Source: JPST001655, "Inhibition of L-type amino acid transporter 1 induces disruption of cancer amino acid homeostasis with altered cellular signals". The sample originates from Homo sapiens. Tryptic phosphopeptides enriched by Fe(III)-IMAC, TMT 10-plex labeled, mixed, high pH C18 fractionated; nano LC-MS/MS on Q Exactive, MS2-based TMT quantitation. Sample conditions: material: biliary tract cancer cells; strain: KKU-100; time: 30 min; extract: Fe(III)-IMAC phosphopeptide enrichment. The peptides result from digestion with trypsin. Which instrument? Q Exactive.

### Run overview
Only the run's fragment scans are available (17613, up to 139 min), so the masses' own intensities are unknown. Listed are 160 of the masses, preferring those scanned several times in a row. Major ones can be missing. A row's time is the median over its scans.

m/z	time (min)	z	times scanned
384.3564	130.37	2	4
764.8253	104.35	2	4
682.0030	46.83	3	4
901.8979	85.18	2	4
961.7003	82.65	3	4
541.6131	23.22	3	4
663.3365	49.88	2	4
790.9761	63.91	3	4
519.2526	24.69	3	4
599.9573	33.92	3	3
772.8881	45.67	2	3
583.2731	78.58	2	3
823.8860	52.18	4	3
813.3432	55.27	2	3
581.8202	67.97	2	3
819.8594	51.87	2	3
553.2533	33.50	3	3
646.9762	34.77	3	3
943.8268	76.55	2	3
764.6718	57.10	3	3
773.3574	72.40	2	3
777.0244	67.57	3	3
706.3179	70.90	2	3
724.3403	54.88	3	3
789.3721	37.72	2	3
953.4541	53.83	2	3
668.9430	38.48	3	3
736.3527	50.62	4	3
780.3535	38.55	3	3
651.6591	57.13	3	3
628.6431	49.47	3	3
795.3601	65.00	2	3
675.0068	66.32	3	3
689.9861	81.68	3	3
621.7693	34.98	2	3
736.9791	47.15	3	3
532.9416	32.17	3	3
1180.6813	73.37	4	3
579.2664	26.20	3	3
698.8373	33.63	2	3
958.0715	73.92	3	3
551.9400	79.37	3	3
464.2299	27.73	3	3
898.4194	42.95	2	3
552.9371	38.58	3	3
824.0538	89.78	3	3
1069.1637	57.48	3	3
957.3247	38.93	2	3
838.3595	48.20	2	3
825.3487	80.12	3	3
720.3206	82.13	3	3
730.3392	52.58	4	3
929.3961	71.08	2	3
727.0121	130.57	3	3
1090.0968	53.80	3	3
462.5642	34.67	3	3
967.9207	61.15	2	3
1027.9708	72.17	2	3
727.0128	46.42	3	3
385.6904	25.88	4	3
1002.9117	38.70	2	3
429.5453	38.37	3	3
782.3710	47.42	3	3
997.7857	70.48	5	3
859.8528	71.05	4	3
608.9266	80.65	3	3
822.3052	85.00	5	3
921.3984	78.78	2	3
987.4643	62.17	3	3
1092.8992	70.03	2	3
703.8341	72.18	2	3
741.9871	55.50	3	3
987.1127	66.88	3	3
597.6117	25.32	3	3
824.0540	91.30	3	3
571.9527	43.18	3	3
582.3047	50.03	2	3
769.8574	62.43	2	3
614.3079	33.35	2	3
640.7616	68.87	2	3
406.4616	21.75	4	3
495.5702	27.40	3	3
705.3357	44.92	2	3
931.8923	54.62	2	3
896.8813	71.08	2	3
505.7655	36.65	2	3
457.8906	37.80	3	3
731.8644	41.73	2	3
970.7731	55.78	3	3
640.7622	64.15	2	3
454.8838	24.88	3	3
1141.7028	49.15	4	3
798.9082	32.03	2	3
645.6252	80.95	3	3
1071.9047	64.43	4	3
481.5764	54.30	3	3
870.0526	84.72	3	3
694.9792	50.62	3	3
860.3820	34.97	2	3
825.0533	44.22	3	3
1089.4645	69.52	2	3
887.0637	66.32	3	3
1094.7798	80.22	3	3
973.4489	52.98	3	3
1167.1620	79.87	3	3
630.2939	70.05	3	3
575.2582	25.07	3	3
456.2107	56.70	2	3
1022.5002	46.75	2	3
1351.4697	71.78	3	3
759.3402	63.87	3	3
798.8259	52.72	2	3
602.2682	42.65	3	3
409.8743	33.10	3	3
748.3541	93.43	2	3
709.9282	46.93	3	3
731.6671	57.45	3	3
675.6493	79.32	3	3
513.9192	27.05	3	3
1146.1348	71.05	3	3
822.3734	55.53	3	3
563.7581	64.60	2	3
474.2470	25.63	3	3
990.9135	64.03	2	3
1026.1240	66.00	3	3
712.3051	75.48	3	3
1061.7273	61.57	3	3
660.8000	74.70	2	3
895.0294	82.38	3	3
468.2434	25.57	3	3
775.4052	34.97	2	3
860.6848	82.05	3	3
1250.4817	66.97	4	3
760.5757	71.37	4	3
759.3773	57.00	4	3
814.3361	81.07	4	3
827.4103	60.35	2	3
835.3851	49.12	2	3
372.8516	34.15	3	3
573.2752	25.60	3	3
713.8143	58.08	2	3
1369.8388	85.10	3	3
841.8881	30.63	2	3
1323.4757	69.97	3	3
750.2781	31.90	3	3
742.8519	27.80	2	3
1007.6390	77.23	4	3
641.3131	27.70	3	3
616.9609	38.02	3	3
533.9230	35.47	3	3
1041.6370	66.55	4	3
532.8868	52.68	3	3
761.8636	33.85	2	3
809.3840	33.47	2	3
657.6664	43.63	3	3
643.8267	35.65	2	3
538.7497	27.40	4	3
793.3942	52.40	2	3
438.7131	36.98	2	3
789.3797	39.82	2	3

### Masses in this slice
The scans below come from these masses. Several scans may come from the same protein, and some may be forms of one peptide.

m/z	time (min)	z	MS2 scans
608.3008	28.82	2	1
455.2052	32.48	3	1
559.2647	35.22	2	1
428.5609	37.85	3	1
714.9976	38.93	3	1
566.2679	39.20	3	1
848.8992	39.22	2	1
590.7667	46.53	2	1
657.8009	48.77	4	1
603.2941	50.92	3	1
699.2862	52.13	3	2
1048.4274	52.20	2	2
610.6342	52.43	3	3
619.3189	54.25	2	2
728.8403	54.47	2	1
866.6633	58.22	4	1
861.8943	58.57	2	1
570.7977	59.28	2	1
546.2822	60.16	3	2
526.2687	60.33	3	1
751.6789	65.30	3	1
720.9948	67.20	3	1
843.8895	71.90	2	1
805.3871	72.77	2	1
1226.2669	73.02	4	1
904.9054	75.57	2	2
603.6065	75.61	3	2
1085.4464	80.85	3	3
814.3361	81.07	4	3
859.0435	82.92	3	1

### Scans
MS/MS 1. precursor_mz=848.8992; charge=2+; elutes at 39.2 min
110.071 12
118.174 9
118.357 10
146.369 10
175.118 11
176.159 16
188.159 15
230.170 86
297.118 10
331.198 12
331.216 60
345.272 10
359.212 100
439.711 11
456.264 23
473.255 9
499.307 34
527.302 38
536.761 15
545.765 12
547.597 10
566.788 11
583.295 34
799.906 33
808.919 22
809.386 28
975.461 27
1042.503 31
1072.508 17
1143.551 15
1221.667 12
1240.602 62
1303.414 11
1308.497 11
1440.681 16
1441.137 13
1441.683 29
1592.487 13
Ions assigned: 110.071: Imm-H, 175.118: y1, 230.170: cleaved tag, 331.216: a1, 359.212: b1, 439.711: y8-H3PO4++, 456.264: b2, 499.307: a3, 527.302: b3, 536.761: y10-H3PO4++, 583.295: y5, 799.906: parent-H3PO4++, 809.386: y7, 975.461: y9-H3PO4, 1072.508: y10-H3PO4, 1143.551: y11-H3PO4, 1240.602: b10-H3PO4
Suggested sequence: [TMT6plex]-EPAPPS[Phospho]PESHSPR (99%)

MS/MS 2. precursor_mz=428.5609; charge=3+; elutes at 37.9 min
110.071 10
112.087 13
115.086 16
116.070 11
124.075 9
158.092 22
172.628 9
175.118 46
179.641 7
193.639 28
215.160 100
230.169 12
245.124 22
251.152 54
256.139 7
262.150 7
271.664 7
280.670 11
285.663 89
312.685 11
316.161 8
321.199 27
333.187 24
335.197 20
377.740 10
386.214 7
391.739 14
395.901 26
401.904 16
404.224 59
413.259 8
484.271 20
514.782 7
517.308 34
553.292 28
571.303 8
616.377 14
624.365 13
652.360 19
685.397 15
Ions assigned: 112.087: Imm-R-NH3, 158.092: y1-NH3, 175.118: y1, 193.639: b1++, 230.169: cleaved tag, 245.124: y2-NH3, 251.152: b2++, 262.150: y2, 285.663: b3-H3PO4++, 316.161: y3-NH3, 333.187: y3, 335.197: b4-H3PO4++, 386.214: y4-H2O, 391.739: b5-H3PO4++, 395.901: parent-H3PO4+++, 404.224: y4, 484.271: b2-NH3, 517.308: y5, 616.377: y6, 685.397: y7-H3PO4
Suggested sequence: [TMT6plex]-RDS[Phospho]VLAASR (99%)

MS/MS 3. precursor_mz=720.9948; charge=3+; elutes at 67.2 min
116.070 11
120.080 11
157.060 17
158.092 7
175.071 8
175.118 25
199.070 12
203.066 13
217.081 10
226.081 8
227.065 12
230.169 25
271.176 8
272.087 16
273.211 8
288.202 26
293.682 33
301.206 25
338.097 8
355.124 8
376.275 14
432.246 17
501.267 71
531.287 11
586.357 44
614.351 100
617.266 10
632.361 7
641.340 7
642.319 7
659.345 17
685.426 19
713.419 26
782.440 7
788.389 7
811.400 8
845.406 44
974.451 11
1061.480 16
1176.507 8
Ions assigned: 157.060: internal SS-H2O, 158.092: y1-NH3, 175.071: internal SS, 175.118: y1, 199.070: internal SE-H2O, 203.066: internal SD, 217.081: internal SE, 230.169: cleaved tag, 271.176: y2-NH3, 273.211: a1, 288.202: y2, 301.206: b1, 432.246: b2, 501.267: b3-H3PO4, 531.287: y4, 614.351: b4-H3PO4, 641.340: y5-H2O, 642.319: y5-NH3, 659.345: y5, 713.419: b5-H3PO4, 788.389: y6, 811.400: b5, 845.406: y7, 974.451: y8, 1061.480: y9, 1176.507: y10
Suggested sequence: [TMT6plex]-AMS[Phospho]LVSSDSEGEQNELR (99%)

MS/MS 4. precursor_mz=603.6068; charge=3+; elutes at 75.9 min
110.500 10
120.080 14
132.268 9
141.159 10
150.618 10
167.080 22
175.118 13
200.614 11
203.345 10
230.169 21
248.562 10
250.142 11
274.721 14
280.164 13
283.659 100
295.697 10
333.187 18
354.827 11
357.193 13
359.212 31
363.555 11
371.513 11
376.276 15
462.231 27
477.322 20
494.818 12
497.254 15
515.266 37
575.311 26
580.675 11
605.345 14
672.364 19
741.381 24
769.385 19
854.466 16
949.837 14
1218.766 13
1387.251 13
Ions assigned: 120.080: Imm-F, 175.118: y1, 230.169: cleaved tag, 333.187: y3, 359.212: b1, 462.231: y4, 515.266: b3-H3PO4, 575.311: y5, 672.364: y6, 741.381: y7-H3PO4, 854.466: y8-H3PO4
Suggested sequence: [TMT6plex]-ESS[Phospho]PFLS[Phospho]PLEASR (75%) / [TMT6plex]-ES[Phospho]SPFLS[Phospho]PLEASR (20%)
Localization is not certain.

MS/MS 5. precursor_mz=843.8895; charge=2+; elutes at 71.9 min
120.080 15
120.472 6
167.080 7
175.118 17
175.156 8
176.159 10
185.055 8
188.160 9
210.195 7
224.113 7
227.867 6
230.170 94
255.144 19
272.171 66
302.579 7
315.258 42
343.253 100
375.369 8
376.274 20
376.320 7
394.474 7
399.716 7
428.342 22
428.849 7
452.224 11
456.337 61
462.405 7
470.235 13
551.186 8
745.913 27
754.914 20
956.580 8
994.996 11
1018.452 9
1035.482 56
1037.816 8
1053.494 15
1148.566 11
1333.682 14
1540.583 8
Ions assigned: 175.118: y1, 230.170: cleaved tag, 255.144: y2-NH3, 272.171: y2, 315.258: a1, 343.253: b1, 428.342: a2, 456.337: b2, 470.235: y4-H3PO4, 551.186: y4-NH3
Suggested sequence: [TMT6plex]-LIPGS[Phospho]NLDS[Phospho]EPR (90%)

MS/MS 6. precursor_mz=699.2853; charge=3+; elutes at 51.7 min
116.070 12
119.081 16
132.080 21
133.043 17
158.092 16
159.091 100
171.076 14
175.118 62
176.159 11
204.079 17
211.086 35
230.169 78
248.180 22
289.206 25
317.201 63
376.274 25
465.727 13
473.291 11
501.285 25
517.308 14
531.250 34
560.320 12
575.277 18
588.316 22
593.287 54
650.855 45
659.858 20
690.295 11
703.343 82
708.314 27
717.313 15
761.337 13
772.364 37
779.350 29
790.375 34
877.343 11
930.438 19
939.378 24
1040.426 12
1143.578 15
Ions assigned: 133.043: Imm-C(cam), 158.092: y1-NH3, 159.091: Imm-W, 175.118: y1, 230.169: cleaved tag, 289.206: a1, 317.201: b1, 473.291: a3, 501.285: b3, 560.320: a4, 575.277: y5-H2O, 588.316: b4, 593.287: y5, 703.343: b5, 708.314: y6, 761.337: y7-H2O, 772.364: b6-H2O, 779.350: y7, 790.375: b6, 939.378: y8
Suggested sequence: [TMT6plex]-SPSSDSWT[Phospho]C[Carbamidomethyl]ADTSTER (55%) / [TMT6plex]-SPSSDS[Phospho]WTC[Carbamidomethyl]ADTSTER (40%)
Localization is not certain.

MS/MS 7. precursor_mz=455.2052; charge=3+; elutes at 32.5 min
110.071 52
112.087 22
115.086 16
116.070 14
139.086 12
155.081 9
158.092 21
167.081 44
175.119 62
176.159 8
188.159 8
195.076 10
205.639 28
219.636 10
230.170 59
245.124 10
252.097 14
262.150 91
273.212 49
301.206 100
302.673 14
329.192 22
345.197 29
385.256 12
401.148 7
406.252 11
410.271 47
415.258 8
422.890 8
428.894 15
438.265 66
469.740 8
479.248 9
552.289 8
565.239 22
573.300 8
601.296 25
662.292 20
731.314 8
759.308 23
Ions assigned: 110.071: Imm-H, 112.087: Imm-R-NH3, 155.081: internal PG, 158.092: y1-NH3, 175.119: y1, 219.636: b2++, 230.170: cleaved tag, 245.124: y2-NH3, 262.150: y2, 273.212: a1, 301.206: b1, 302.673: b4-H3PO4++, 401.148: internal PGMD, 410.271: a2, 438.265: b2, 565.239: y5, 662.292: y6, 731.314: y7-H3PO4
Suggested sequence: [TMT6plex]-AHPS[Phospho]PGMDSR (99%)

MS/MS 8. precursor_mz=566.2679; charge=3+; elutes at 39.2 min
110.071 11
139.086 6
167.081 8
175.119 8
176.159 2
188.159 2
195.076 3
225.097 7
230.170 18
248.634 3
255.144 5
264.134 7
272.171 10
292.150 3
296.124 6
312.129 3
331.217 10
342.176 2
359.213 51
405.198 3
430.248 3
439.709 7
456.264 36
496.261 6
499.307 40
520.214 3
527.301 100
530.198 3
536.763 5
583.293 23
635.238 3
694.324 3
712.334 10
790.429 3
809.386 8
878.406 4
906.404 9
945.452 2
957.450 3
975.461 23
The same neutral mass as scan 1, in a different charge state and at about the same time. Recurring here: scan 1's b1, b2, b3, y1, y5 and y7.
Ions assigned: 110.071: Imm-H, 175.119: y1, 225.097: internal SH, 230.170: cleaved tag, 248.634: y4++, 255.144: y2-NH3, 272.171: y2, 292.150: y5++, 312.129: internal SHS, 331.217: a1, 342.176: y3-NH3, 359.213: b1, 405.198: y7++, 439.709: y8-H3PO4++, 456.264: b2, 496.261: y4, 499.307: a3, 527.301: b3, 530.198: internal PAPPS[Phospho], 536.763: y10-H3PO4++, 583.293: y5, 694.324: y6-H2O, 712.334: y6, 790.429: b6-H3PO4, 809.386: y7, 878.406: y8-H3PO4, 975.461: y9-H3PO4
Suggested sequence: [TMT6plex]-EPAPPS[Phospho]PESHSPR (99%)

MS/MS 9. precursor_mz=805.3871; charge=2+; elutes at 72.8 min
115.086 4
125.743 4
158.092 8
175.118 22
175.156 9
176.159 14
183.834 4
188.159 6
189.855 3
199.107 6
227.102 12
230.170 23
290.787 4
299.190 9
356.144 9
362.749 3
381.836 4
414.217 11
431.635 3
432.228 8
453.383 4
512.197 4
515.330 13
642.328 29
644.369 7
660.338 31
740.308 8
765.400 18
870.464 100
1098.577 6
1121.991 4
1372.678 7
Ions assigned: 158.092: y1-NH3, 175.118: y1, 199.107: internal PE-CO, 227.102: internal PE, 230.170: cleaved tag, 356.144: internal PEE, 414.217: b2-H3PO4, 512.197: b2, 515.330: y5, 642.328: b4-H3PO4, 644.369: y6, 740.308: b4, 870.464: y8, 1098.577: y10
Suggested sequence: [TMT6plex]-S[Phospho]DLDPEELAGVR (90%)

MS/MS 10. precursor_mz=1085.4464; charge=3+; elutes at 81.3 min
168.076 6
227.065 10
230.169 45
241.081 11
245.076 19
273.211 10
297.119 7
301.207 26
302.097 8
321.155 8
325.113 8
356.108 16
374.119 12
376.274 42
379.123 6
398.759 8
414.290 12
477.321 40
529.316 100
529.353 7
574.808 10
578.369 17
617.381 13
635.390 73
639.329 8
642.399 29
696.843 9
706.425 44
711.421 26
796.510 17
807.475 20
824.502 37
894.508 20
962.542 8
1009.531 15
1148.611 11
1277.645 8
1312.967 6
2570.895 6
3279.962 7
Ions assigned: 227.065: internal ED-H2O, 230.169: cleaved tag, 245.076: internal ED, 273.211: a1, 301.207: b1, 302.097: internal DEG, 356.108: internal EED-H2O, 374.119: internal EED, 376.274: y1, 414.290: b2, 477.321: y2, 529.316: b3, 578.369: y3, 617.381: y4-H2O, 635.390: y4, 642.399: b4, 706.425: y5, 711.421: b5-H3PO4, 807.475: y6, 824.502: b6-H3PO4, 894.508: y7, 1009.531: y8
Suggested sequence: [TMT6plex]-ALDIS[Phospho]LS[Phospho]S[Phospho]GEEDEGDEEDSTAGTTK[TMT6plex] (95%)

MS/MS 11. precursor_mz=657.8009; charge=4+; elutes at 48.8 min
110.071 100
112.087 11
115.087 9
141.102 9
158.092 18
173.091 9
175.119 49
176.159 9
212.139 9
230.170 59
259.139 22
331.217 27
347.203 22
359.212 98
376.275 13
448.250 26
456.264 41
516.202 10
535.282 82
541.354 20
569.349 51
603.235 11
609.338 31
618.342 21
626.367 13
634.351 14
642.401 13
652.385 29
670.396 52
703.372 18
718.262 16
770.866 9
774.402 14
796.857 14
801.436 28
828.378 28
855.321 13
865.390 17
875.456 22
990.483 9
Ions assigned: 110.071: Imm-H, 112.087: Imm-R-NH3, 158.092: y1-NH3, 173.091: internal TA, 175.119: y1, 230.170: cleaved tag, 259.139: y2-NH3, 331.217: a1, 347.203: y3, 359.212: b1, 448.250: y4, 456.264: b2, 516.202: internal DRED, 535.282: y5, 541.354: a3, 569.349: b3, 634.351: y6, 642.401: a4, 652.385: b4-H2O, 670.396: b4, 703.372: y7-H3PO4, 770.866: b11++, 774.402: y8-H3PO4, 796.857: y15-H3PO4++, 801.436: b5, 828.378: b12++, 865.390: y16-H3PO4++, 875.456: y9-H3PO4, 990.483: y10-H3PO4
Suggested sequence: [TMT6plex]-EPLTMHSDREDDTAS[Phospho]VSTATR (99%)

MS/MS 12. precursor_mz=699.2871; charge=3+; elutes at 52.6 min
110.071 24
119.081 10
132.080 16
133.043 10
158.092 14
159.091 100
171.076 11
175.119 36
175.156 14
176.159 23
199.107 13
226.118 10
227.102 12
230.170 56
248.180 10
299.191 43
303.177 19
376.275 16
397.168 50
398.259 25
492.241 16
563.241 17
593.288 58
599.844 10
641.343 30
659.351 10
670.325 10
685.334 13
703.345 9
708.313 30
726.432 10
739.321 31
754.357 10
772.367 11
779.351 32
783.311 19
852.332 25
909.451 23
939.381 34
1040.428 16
Ions assigned: 133.043: Imm-C(cam), 158.092: y1-NH3, 159.091: Imm-W, 175.119: y1, 230.170: cleaved tag, 397.168: b1, 492.241: y4, 563.241: b3-H2O, 593.288: y5, 685.334: b5-H3PO4, 708.313: y6, 772.367: b6-H3PO4, 779.351: y7, 783.311: b5, 852.332: b6-H2O, 939.381: y8, 1040.428: y9
Suggested sequence: [TMT6plex]-S[Phospho]PSSDSWTC[Carbamidomethyl]ADTSTER (99%)

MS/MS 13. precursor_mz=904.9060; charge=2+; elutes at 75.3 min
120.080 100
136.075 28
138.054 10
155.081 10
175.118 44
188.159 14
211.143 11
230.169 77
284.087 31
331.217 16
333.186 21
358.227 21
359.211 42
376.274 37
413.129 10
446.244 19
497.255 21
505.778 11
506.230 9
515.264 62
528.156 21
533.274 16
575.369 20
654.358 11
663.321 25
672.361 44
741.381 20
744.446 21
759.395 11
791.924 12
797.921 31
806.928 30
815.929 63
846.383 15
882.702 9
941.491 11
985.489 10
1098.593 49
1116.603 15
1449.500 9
Ions assigned: 120.080: Imm-F, 175.118: y1, 211.143: internal PL, 230.169: cleaved tag, 331.217: a1, 333.186: y3, 359.211: b1, 446.244: b2, 515.264: b3-H3PO4, 654.358: y6-H2O, 672.361: y6, 741.381: y7-H3PO4, 1098.593: y10-H3PO4
Suggested sequence: [TMT6plex]-ESS[Phospho]PFLS[Phospho]PLEASR (99%)

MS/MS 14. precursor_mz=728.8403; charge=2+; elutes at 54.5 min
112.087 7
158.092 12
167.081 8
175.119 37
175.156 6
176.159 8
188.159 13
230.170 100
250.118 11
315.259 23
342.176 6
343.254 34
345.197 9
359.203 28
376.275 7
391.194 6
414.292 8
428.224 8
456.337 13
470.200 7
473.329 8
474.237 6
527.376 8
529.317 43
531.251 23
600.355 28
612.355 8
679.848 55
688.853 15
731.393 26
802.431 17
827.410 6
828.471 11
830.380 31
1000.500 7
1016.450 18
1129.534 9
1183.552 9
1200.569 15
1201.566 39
Ions assigned: 112.087: Imm-R-NH3, 158.092: y1-NH3, 175.119: y1, 230.170: cleaved tag, 315.259: a1, 342.176: y3-NH3, 343.254: b1, 359.203: y3, 414.292: b2, 428.224: y4-H3PO4, 529.317: b3, 600.355: b4, 679.848: parent-H3PO4++, 731.393: b5, 802.431: b6, 830.380: y8-H3PO4, 1000.500: b8-H3PO4, 1016.450: y10-H3PO4
Suggested sequence: [TMT6plex]-LADAMAES[Phospho]PSR (99%)

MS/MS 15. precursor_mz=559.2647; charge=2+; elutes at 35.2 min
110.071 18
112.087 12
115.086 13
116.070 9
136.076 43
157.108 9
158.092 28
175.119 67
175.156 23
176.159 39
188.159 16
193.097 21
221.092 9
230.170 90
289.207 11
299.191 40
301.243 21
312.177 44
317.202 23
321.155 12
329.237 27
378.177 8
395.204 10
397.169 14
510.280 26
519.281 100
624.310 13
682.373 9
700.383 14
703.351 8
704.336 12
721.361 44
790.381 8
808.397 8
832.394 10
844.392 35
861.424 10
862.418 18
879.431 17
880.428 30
Ions assigned: 112.087: Imm-R-NH3, 136.076: Imm-Y, 157.108: y1-H2O, 158.092: y1-NH3, 175.119: y1, 230.170: cleaved tag, 321.155: y2-NH3, 378.177: y3-NH3, 395.204: y3, 397.169: b1, 510.280: parent-H3PO4++, 624.310: y5, 682.373: b5-H3PO4, 703.351: y6-H2O, 704.336: y6-NH3, 721.361: y6
Suggested sequence: [TMT6plex]-S[Phospho]PTQGYR (99%)

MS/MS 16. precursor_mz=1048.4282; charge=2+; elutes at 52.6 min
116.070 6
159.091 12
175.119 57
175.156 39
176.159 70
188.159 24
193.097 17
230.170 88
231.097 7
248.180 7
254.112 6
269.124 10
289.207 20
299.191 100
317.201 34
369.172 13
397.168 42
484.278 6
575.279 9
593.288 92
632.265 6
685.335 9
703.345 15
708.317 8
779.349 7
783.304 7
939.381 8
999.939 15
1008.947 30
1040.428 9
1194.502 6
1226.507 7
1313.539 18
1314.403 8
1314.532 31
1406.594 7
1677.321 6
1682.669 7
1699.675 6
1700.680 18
The same neutral mass as scan 12, in a different charge state and at about the same time. Shared peaks include scan 12's b1, b5, y1, y5, y6, y7, y8 and y9.
Ions assigned: 159.091: Imm-W, 175.119: y1, 230.170: cleaved tag, 369.172: a1, 397.168: b1, 575.279: y5-H2O, 593.288: y5, 685.335: b5-H3PO4, 708.317: y6, 779.349: y7, 783.304: b5, 939.381: y8, 1040.428: y9, 1226.507: y10, 1313.539: y11, 1682.669: y15-NH3, 1699.675: y15
Suggested sequence: [TMT6plex]-S[Phospho]PSSDSWTC[Carbamidomethyl]ADTSTER (98%)

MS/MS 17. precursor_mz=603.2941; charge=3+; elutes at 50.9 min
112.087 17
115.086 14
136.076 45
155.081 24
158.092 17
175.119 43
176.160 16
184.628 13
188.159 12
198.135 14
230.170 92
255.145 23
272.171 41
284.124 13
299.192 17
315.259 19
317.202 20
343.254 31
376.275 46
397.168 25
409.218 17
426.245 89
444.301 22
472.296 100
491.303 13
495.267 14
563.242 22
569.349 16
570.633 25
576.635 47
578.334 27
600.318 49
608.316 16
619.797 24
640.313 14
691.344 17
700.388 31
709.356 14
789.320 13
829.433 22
Ions assigned: 112.087: Imm-R-NH3, 155.081: internal PG, 158.092: y1-NH3, 175.119: y1, 230.170: cleaved tag, 255.145: y2-NH3, 272.171: y2, 315.259: a1, 343.254: b1, 409.218: y4-NH3, 426.245: y4, 444.301: a2, 472.296: b2, 495.267: y5-H3PO4, 569.349: b3, 570.633: parent-H3PO4+++, 608.316: b8++, 619.797: y11-H3PO4++, 700.388: b4, 829.433: b5
Suggested sequence: [TMT6plex]-LEPMETERS[Phospho]PGPR (98%)

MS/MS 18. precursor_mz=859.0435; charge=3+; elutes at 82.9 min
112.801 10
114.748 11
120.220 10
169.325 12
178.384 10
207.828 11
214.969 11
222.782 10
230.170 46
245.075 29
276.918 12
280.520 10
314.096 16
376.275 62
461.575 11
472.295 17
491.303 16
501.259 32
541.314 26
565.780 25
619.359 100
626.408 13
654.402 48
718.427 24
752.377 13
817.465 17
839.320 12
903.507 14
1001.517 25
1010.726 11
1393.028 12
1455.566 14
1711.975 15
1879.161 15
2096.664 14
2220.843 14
Ions assigned: 230.170: cleaved tag, 245.075: internal DE, 376.275: y1, 472.295: b2, 491.303: y2, 541.314: b3-H3PO4, 619.359: y4, 654.402: b4-H3PO4, 718.427: y5, 752.377: b4, 817.465: b5-H3PO4
Suggested sequence: [TMT6plex]-LES[Phospho]LYSDEEDES[Phospho]AVGADK[TMT6plex] (50%) / [TMT6plex]-LES[Phospho]LYS[Phospho]DEEDESAVGADK[TMT6plex] (40%)
Localization is not certain.

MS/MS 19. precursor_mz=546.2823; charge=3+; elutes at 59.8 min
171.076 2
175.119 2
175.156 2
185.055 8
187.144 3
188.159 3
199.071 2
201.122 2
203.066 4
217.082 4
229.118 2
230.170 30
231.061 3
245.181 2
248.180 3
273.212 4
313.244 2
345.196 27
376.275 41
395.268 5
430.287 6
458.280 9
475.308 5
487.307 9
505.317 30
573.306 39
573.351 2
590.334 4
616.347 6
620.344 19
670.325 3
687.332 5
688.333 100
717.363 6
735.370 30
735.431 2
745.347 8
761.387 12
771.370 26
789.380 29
Ions assigned: 199.071: internal DT-H2O, 201.122: internal LD-CO, 203.066: internal DD-CO, 217.082: internal DT, 229.118: internal LD, 230.170: cleaved tag, 231.061: internal DD, 345.196: b1, 376.275: y1, 430.287: a2, 458.280: b2, 487.307: y2-H2O, 505.317: y2, 573.306: b3, 620.344: y3, 670.325: b4-H2O, 688.333: b4, 717.363: y4-H2O, 735.370: y4, 761.387: a5, 771.370: b5-H2O, 789.380: b5
Suggested sequence: [TMT6plex]-N[Deamidated]LDDTIDDEK[TMT6plex] (99%)

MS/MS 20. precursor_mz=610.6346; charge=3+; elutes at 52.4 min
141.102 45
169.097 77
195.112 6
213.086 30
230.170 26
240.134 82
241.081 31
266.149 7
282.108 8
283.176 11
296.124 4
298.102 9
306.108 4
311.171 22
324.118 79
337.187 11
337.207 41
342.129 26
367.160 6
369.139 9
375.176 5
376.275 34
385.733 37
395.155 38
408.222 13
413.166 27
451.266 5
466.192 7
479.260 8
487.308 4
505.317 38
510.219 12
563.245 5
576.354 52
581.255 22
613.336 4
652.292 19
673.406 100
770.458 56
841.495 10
Ions assigned: 141.102: internal AP-CO, 169.097: internal AP, 195.112: internal PP, 230.170: cleaved tag, 240.134: internal APA, 241.081: b2-H3PO4, 266.149: internal APP, 311.171: internal APAA, 337.187: internal PAAP, 337.207: y4++, 342.129: b3-H3PO4, 376.275: y1, 385.733: y5++, 408.222: internal PAAPA, 413.166: b4-H3PO4, 479.260: internal PAAPAA, 487.308: y2-H2O, 505.317: y2, 510.219: b5-H3PO4, 576.354: y3, 581.255: b6-H3PO4, 652.292: b7-H3PO4, 673.406: y4, 770.458: y5, 841.495: y6
Suggested sequence: [Acetyl]-S[Phospho]ETAPAAPAAAPPAEK[TMT6plex] (65%) / [Acetyl]-SET[Phospho]APAAPAAAPPAEK[TMT6plex] (35%)
Localization is not certain.

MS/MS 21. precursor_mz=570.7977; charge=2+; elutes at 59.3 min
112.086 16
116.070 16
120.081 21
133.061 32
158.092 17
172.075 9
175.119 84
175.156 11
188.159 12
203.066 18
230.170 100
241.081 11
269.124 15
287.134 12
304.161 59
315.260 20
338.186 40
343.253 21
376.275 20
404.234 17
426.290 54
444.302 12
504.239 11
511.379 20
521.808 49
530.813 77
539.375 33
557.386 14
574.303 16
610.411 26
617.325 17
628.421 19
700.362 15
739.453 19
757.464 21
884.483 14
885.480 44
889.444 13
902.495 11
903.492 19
Ions assigned: 112.086: Imm-R-NH3, 158.092: y1-NH3, 175.119: y1, 230.170: cleaved tag, 287.134: y2-NH3, 304.161: y2, 315.260: a1, 343.253: b1, 426.290: b2-H3PO4, 504.239: y4, 521.808: parent-H3PO4++, 539.375: b3-H3PO4, 610.411: b4-H3PO4, 617.325: y5, 700.362: y6-H3PO4, 739.453: b5-H3PO4
Suggested sequence: [TMT6plex]-LT[Phospho]IAEER (80%) / [TMT6plex]-LT[Phospho]LAEER (15%)
These differ only by I and L, which have the same mass.

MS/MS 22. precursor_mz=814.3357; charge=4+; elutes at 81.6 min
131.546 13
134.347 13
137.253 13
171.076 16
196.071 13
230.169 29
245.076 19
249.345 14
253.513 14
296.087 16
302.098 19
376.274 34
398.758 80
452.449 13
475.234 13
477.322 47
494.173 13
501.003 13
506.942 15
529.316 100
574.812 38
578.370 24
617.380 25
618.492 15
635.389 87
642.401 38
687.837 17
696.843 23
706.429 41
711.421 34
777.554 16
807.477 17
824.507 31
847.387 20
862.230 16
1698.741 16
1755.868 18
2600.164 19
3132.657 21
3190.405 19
Ions assigned: 230.169: cleaved tag, 245.076: internal ED, 302.098: internal DEG, 376.274: y1, 477.322: y2, 529.316: b3, 578.370: y3, 617.380: y4-H2O, 635.389: y4, 642.401: b4, 706.429: y5, 711.421: b5-H3PO4, 807.477: y6, 824.507: b6-H3PO4
Suggested sequence: [TMT6plex]-ALDIS[Phospho]LS[Phospho]S[Phospho]GEEDEGDEEDSTAGTTK[TMT6plex] (40%) / [TMT6plex]-ALDIS[Phospho]LSS[Phospho]GEEDEGDEEDS[Phospho]TAGTTK[TMT6plex] (20%) / [TMT6plex]-ALDIS[Phospho]LS[Phospho]SGEEDEGDEEDS[Phospho]TAGTTK[TMT6plex] (20%) / [TMT6plex]-ALDISLS[Phospho]S[Phospho]GEEDEGDEEDS[Phospho]TAGTTK[TMT6plex] (5%) / other (15%)
Localization is not certain.

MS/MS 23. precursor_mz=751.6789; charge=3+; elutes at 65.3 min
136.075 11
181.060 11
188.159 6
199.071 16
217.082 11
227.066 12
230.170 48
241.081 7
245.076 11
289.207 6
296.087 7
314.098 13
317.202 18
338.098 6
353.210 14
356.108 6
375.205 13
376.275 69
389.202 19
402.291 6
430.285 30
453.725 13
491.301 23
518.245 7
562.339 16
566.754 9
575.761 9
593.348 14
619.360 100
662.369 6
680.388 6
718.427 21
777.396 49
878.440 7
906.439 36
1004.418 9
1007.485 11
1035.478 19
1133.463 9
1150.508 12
Ions assigned: 136.075: Imm-Y, 199.071: internal ES-H2O, 217.082: internal ES, 227.066: internal DE-H2O, 230.170: cleaved tag, 245.076: internal DE, 289.207: a1, 317.202: b1, 376.275: y1, 402.291: a2, 430.285: b2, 491.301: y2, 562.339: y3, 593.348: b3, 619.360: y4, 662.369: b4-H3PO4, 718.427: y5, 777.396: b5-H3PO4, 906.439: b6-H3PO4, 1004.418: b6, 1035.478: b7-H3PO4, 1133.463: b7, 1150.508: b8-H3PO4
Suggested sequence: [TMT6plex]-SLYS[Phospho]DEEDESAVGADK[TMT6plex] (99%)

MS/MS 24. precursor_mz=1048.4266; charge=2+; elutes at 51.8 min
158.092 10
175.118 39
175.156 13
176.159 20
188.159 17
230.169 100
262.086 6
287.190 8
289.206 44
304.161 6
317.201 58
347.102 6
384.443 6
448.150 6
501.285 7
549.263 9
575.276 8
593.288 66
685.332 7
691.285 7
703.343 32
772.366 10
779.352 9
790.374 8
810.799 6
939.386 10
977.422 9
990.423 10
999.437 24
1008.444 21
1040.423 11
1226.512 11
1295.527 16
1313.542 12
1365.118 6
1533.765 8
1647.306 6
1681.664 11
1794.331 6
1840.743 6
The same neutral mass as scan 12, at another charge. A modification may sit on another residue here, which would move the fragments between the two sites. The peaks in common include scan 12's y1, y5, y7, y8 and y9.
Ions assigned: 158.092: y1-NH3, 175.118: y1, 230.169: cleaved tag, 262.086: internal TC[Carbamidomethyl], 289.206: a1, 304.161: y2, 317.201: b1, 347.102: internal C[Carbamidomethyl]AD, 448.150: internal TC[Carbamidomethyl]AD, 501.285: b3, 575.276: y5-H2O, 593.288: y5, 685.332: b5-H2O, 691.285: y6-NH3, 703.343: b5, 772.366: b6-H3PO4, 779.352: y7, 939.386: y8, 999.437: parent-H3PO4++, 1040.423: y9, 1226.512: y10, 1295.527: y11-H3PO4, 1681.664: y15-H3PO4
Suggested sequence: [TMT6plex]-SPSSDS[Phospho]WTC[Carbamidomethyl]ADTSTER (90%) / [TMT6plex]-SPSS[Phospho]DSWTC[Carbamidomethyl]ADTSTER (5%)
Localization is not certain.

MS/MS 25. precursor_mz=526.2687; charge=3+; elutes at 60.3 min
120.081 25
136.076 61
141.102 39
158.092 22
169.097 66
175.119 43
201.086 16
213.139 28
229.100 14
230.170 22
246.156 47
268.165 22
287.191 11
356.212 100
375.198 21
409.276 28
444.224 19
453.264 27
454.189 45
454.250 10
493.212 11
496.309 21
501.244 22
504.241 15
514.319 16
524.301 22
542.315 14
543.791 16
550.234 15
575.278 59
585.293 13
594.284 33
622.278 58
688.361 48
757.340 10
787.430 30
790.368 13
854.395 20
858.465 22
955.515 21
Ions assigned: 141.102: internal PA-CO, 158.092: y1-NH3, 169.097: internal PA, 175.119: y1, 201.086: internal AE, 230.170: cleaved tag, 246.156: y2, 268.165: internal PAV, 287.191: b1, 356.212: b2-H3PO4, 375.198: y3, 453.264: b3-H3PO4, 454.189: b2, 504.241: y4, 524.301: b4-H3PO4, 575.278: y5, 594.284: a4, 622.278: b4, 688.361: y6, 787.430: y7, 790.368: b6, 858.465: y8, 955.515: y9
Suggested sequence: [TMT6plex]-GS[Phospho]PAPAVLAEEAR (99%)

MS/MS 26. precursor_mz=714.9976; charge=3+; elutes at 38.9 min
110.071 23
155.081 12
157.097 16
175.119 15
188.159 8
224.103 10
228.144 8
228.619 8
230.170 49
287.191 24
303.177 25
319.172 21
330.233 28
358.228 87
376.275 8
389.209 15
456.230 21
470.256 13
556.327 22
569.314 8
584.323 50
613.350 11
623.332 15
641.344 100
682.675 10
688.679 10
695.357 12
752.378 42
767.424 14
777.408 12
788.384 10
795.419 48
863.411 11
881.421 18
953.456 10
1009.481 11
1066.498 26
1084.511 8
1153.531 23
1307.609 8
Ions assigned: 110.071: Imm-H, 155.081: internal GP, 175.119: y1, 228.619: y4++, 230.170: cleaved tag, 287.191: b1, 319.172: y3, 330.233: a2, 358.228: b2, 456.230: y4, 556.327: a4, 569.314: y5, 584.323: b4, 613.350: a5, 623.332: b5-H2O, 641.344: b5, 695.357: y7-H2O, 752.378: y8-H2O, 767.424: a7, 777.408: b7-H2O, 795.419: b7, 881.421: y9-H2O, 1009.481: y11-H2O, 1066.498: y12-H2O, 1084.511: y12, 1153.531: y13-H3PO4, 1307.609: y15-H3PO4
Suggested sequence: [TMT6plex]-GAPEGPGPS[Phospho]GGAQ[Deamidated]GGSIHSGR (85%) / other (15%)

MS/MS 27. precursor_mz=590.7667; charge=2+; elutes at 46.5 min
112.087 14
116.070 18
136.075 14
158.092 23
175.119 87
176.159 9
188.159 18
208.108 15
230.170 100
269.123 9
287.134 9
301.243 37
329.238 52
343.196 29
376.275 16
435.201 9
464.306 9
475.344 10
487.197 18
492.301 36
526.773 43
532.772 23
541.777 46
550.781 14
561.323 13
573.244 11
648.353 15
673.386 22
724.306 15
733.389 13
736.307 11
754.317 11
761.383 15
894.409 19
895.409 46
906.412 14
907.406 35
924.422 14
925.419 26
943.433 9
Ions assigned: 112.087: Imm-R-NH3, 136.075: Imm-Y, 158.092: y1-NH3, 175.119: y1, 230.170: cleaved tag, 287.134: y2-NH3, 301.243: a1, 329.238: b1, 435.201: y3, 464.306: a2, 492.301: b2, 541.777: parent-H3PO4++, 561.323: b3-H3PO4, 648.353: b4-H3PO4, 754.317: y6-H3PO4
Suggested sequence: [TMT6plex]-VYS[Phospho]SMER (70%) / [TMT6plex]-VYSS[Phospho]MER (25%)
Localization is not certain.

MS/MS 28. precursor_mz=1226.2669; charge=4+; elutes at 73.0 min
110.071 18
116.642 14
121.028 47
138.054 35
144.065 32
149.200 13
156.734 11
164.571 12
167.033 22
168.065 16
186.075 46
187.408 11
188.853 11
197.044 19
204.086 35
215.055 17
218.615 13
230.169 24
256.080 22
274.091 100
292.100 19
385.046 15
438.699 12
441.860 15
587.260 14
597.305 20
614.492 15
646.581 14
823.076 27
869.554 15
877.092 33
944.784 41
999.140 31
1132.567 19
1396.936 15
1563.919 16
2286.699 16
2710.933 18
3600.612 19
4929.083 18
Ions assigned: none
Suggested sequence: no confident match

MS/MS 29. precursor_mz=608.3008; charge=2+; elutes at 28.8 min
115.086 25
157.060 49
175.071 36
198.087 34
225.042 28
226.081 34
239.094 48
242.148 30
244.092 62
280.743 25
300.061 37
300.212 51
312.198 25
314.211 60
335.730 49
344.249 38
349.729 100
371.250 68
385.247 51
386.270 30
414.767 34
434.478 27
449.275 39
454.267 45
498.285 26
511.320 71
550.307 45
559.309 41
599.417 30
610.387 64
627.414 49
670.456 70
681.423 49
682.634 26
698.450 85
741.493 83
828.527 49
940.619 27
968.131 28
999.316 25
Ions assigned: 175.071: y2-H3PO4, 242.148: internal AAV, 349.729: b5++, 385.247: b6++, 386.270: b1, 511.320: b3-NH3, 559.309: parent-H3PO4++, 599.417: a4, 610.387: b4-NH3, 627.414: b4, 670.456: a5, 681.423: b5-NH3, 698.450: b5
Suggested sequence: [TMT6plex]-RAAVAASSS[Phospho]S (95%)

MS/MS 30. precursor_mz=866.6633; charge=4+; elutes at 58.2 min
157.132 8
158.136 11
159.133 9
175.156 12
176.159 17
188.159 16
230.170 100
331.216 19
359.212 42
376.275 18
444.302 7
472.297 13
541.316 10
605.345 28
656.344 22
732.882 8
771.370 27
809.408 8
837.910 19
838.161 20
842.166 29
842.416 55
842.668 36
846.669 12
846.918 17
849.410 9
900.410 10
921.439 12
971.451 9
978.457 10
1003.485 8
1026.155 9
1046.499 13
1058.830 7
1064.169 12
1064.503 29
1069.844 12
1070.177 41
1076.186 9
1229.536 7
Ions assigned: none
Suggested sequence: no confident match

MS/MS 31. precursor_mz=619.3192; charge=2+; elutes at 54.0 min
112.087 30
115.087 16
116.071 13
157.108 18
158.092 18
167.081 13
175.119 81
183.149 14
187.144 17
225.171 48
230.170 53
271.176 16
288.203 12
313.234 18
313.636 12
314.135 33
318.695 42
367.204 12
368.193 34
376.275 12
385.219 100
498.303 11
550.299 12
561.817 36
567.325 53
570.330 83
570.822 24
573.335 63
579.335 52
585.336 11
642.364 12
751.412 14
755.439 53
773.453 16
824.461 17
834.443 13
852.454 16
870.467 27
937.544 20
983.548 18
Ions assigned: 112.087: Imm-R-NH3, 157.108: y1-H2O, 158.092: y1-NH3, 175.119: y1, 230.170: cleaved tag, 271.176: y2-NH3, 288.203: y2, 570.330: parent-H3PO4++, 585.336: y5-H3PO4, 852.454: b6-H3PO4
Suggested sequence: [TMT6plex]-EVPDIS[Phospho]IR (50%) / other (50%)

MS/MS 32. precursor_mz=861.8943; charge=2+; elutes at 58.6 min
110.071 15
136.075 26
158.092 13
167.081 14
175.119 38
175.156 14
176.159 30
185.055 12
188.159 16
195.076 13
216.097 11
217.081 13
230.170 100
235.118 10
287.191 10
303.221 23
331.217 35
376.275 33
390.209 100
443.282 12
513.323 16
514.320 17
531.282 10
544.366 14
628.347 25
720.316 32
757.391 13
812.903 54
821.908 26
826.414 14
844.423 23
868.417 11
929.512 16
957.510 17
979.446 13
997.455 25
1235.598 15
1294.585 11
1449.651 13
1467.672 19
Ions assigned: none
Suggested sequence: no confident match

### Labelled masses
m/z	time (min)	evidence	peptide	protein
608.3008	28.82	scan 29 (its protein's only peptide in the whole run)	[TMT6plex]-RAAVAASSS[Phospho]S	RPL37 (rests on one peptide)
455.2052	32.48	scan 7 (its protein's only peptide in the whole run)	[TMT6plex]-AHPS[Phospho]PGMDSR	TENT4A (rests on one peptide)
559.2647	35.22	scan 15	[TMT6plex]-S[Phospho]PTQGYR	MAST2
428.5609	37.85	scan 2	[TMT6plex]-RDS[Phospho]VLAASR	ITPR1
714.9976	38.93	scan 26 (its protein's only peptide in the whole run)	[TMT6plex]-GAPEGPGPS[Phospho]GGAQ[Deamidated]GGSIHSGR	SRXN1 (rests on one peptide)
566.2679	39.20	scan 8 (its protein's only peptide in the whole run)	[TMT6plex]-EPAPPS[Phospho]PESHSPR	ACBD4 (rests on one peptide)
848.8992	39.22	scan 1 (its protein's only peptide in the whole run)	[TMT6plex]-EPAPPS[Phospho]PESHSPR	ACBD4 (rests on one peptide)
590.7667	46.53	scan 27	[TMT6plex]-VYS[Phospho]SMER (site uncertain)	MAST2
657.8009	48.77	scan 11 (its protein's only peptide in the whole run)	[TMT6plex]-EPLTMHSDREDDTAS[Phospho]VSTATR	KIRREL1 (rests on one peptide)
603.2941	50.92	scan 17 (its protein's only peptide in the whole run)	[TMT6plex]-LEPMETERS[Phospho]PGPR	ZNF263 (rests on one peptide)
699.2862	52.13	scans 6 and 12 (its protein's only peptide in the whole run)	[TMT6plex]-S[Phospho]PSSDSWTC[Carbamidomethyl]ADTSTER	ARFGAP1 (rests on one peptide)
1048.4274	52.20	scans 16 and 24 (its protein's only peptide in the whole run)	[TMT6plex]-S[Phospho]PSSDSWTC[Carbamidomethyl]ADTSTER	ARFGAP1 (rests on one peptide)
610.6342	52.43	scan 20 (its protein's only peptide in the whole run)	[Acetyl]-S[Phospho]ETAPAAPAAAPPAEK[TMT6plex] (site uncertain)	H1-2 (rests on one peptide)
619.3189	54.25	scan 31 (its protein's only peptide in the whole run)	[TMT6plex]-EVPDIS[Phospho]IR (uncertain)	SPMIP7, if the peptide is right (rests on one peptide)
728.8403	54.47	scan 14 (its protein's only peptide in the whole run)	[TMT6plex]-LADAMAES[Phospho]PSR	BCAS3 (rests on one peptide)
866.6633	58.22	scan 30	unlabelled	-
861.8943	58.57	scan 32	unlabelled	-
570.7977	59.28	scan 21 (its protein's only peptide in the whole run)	[TMT6plex]-LT[Phospho]IAEER (I or L uncertain)	RPS4X (or a close relative) (rests on one peptide)
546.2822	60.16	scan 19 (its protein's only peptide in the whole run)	[TMT6plex]-N[Deamidated]LDDTIDDEK[TMT6plex]	PABPC4 (or a close relative) (rests on one peptide)
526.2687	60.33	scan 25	[TMT6plex]-GS[Phospho]PAPAVLAEEAR	NDUFV3
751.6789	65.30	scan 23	[TMT6plex]-SLYS[Phospho]DEEDESAVGADK[TMT6plex]	SLC12A4
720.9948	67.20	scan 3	[TMT6plex]-AMS[Phospho]LVSSDSEGEQNELR	ITPR1
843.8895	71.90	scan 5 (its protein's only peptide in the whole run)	[TMT6plex]-LIPGS[Phospho]NLDS[Phospho]EPR	GOLM2 (rests on one peptide)
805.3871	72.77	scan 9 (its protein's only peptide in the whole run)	[TMT6plex]-S[Phospho]DLDPEELAGVR	FTSJ3 (rests on one peptide)
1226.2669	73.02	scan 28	unlabelled	-
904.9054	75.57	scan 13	[TMT6plex]-ESS[Phospho]PFLS[Phospho]PLEASR	SLC12A4
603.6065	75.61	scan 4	[TMT6plex]-ESS[Phospho]PFLS[Phospho]PLEASR (site uncertain)	SLC12A4
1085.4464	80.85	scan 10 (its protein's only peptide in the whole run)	[TMT6plex]-ALDIS[Phospho]LS[Phospho]S[Phospho]GEEDEGDEEDSTAGTTK[TMT6plex]	FTSJ3 (rests on one peptide)
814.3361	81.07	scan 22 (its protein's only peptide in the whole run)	[TMT6plex]-ALDIS[Phospho]LS[Phospho]S[Phospho]GEEDEGDEEDSTAGTTK[TMT6plex] (site uncertain)	FTSJ3 (rests on one peptide)
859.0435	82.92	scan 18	[TMT6plex]-LES[Phospho]LYSDEEDES[Phospho]AVGADK[TMT6plex] (site uncertain)	SLC12A4

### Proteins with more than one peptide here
- Scans 2 and 3: 2 peptides of Inositol 1,4,5-trisphosphate-gated calcium channel ITPR1 (ITPR1, Q14643). These scans cover residues 1596-1604 and 2688-2704 of its 2758 residues.
- Scans 4, 13, 18 and 23: 3 peptides of Solute carrier family 12 member 4 (SLC12A4, Q9UP95). These scans cover residues 45-57 and 962-979 of its 1085 residues.
- Scans 9, 10 and 22: 2 peptides of pre-rRNA 2'-O-ribose RNA methyltransferase FTSJ3 (FTSJ3, Q8IY81). These scans cover residues 329-353 and 471-482 of its 847 residues.
- Scans 15 and 27: 2 peptides of Microtubule-associated serine/threonine-protein kinase 2 (MAST2, Q6P0Q8). These scans cover residues 852-858 and 1275-1281 of its 1798 residues.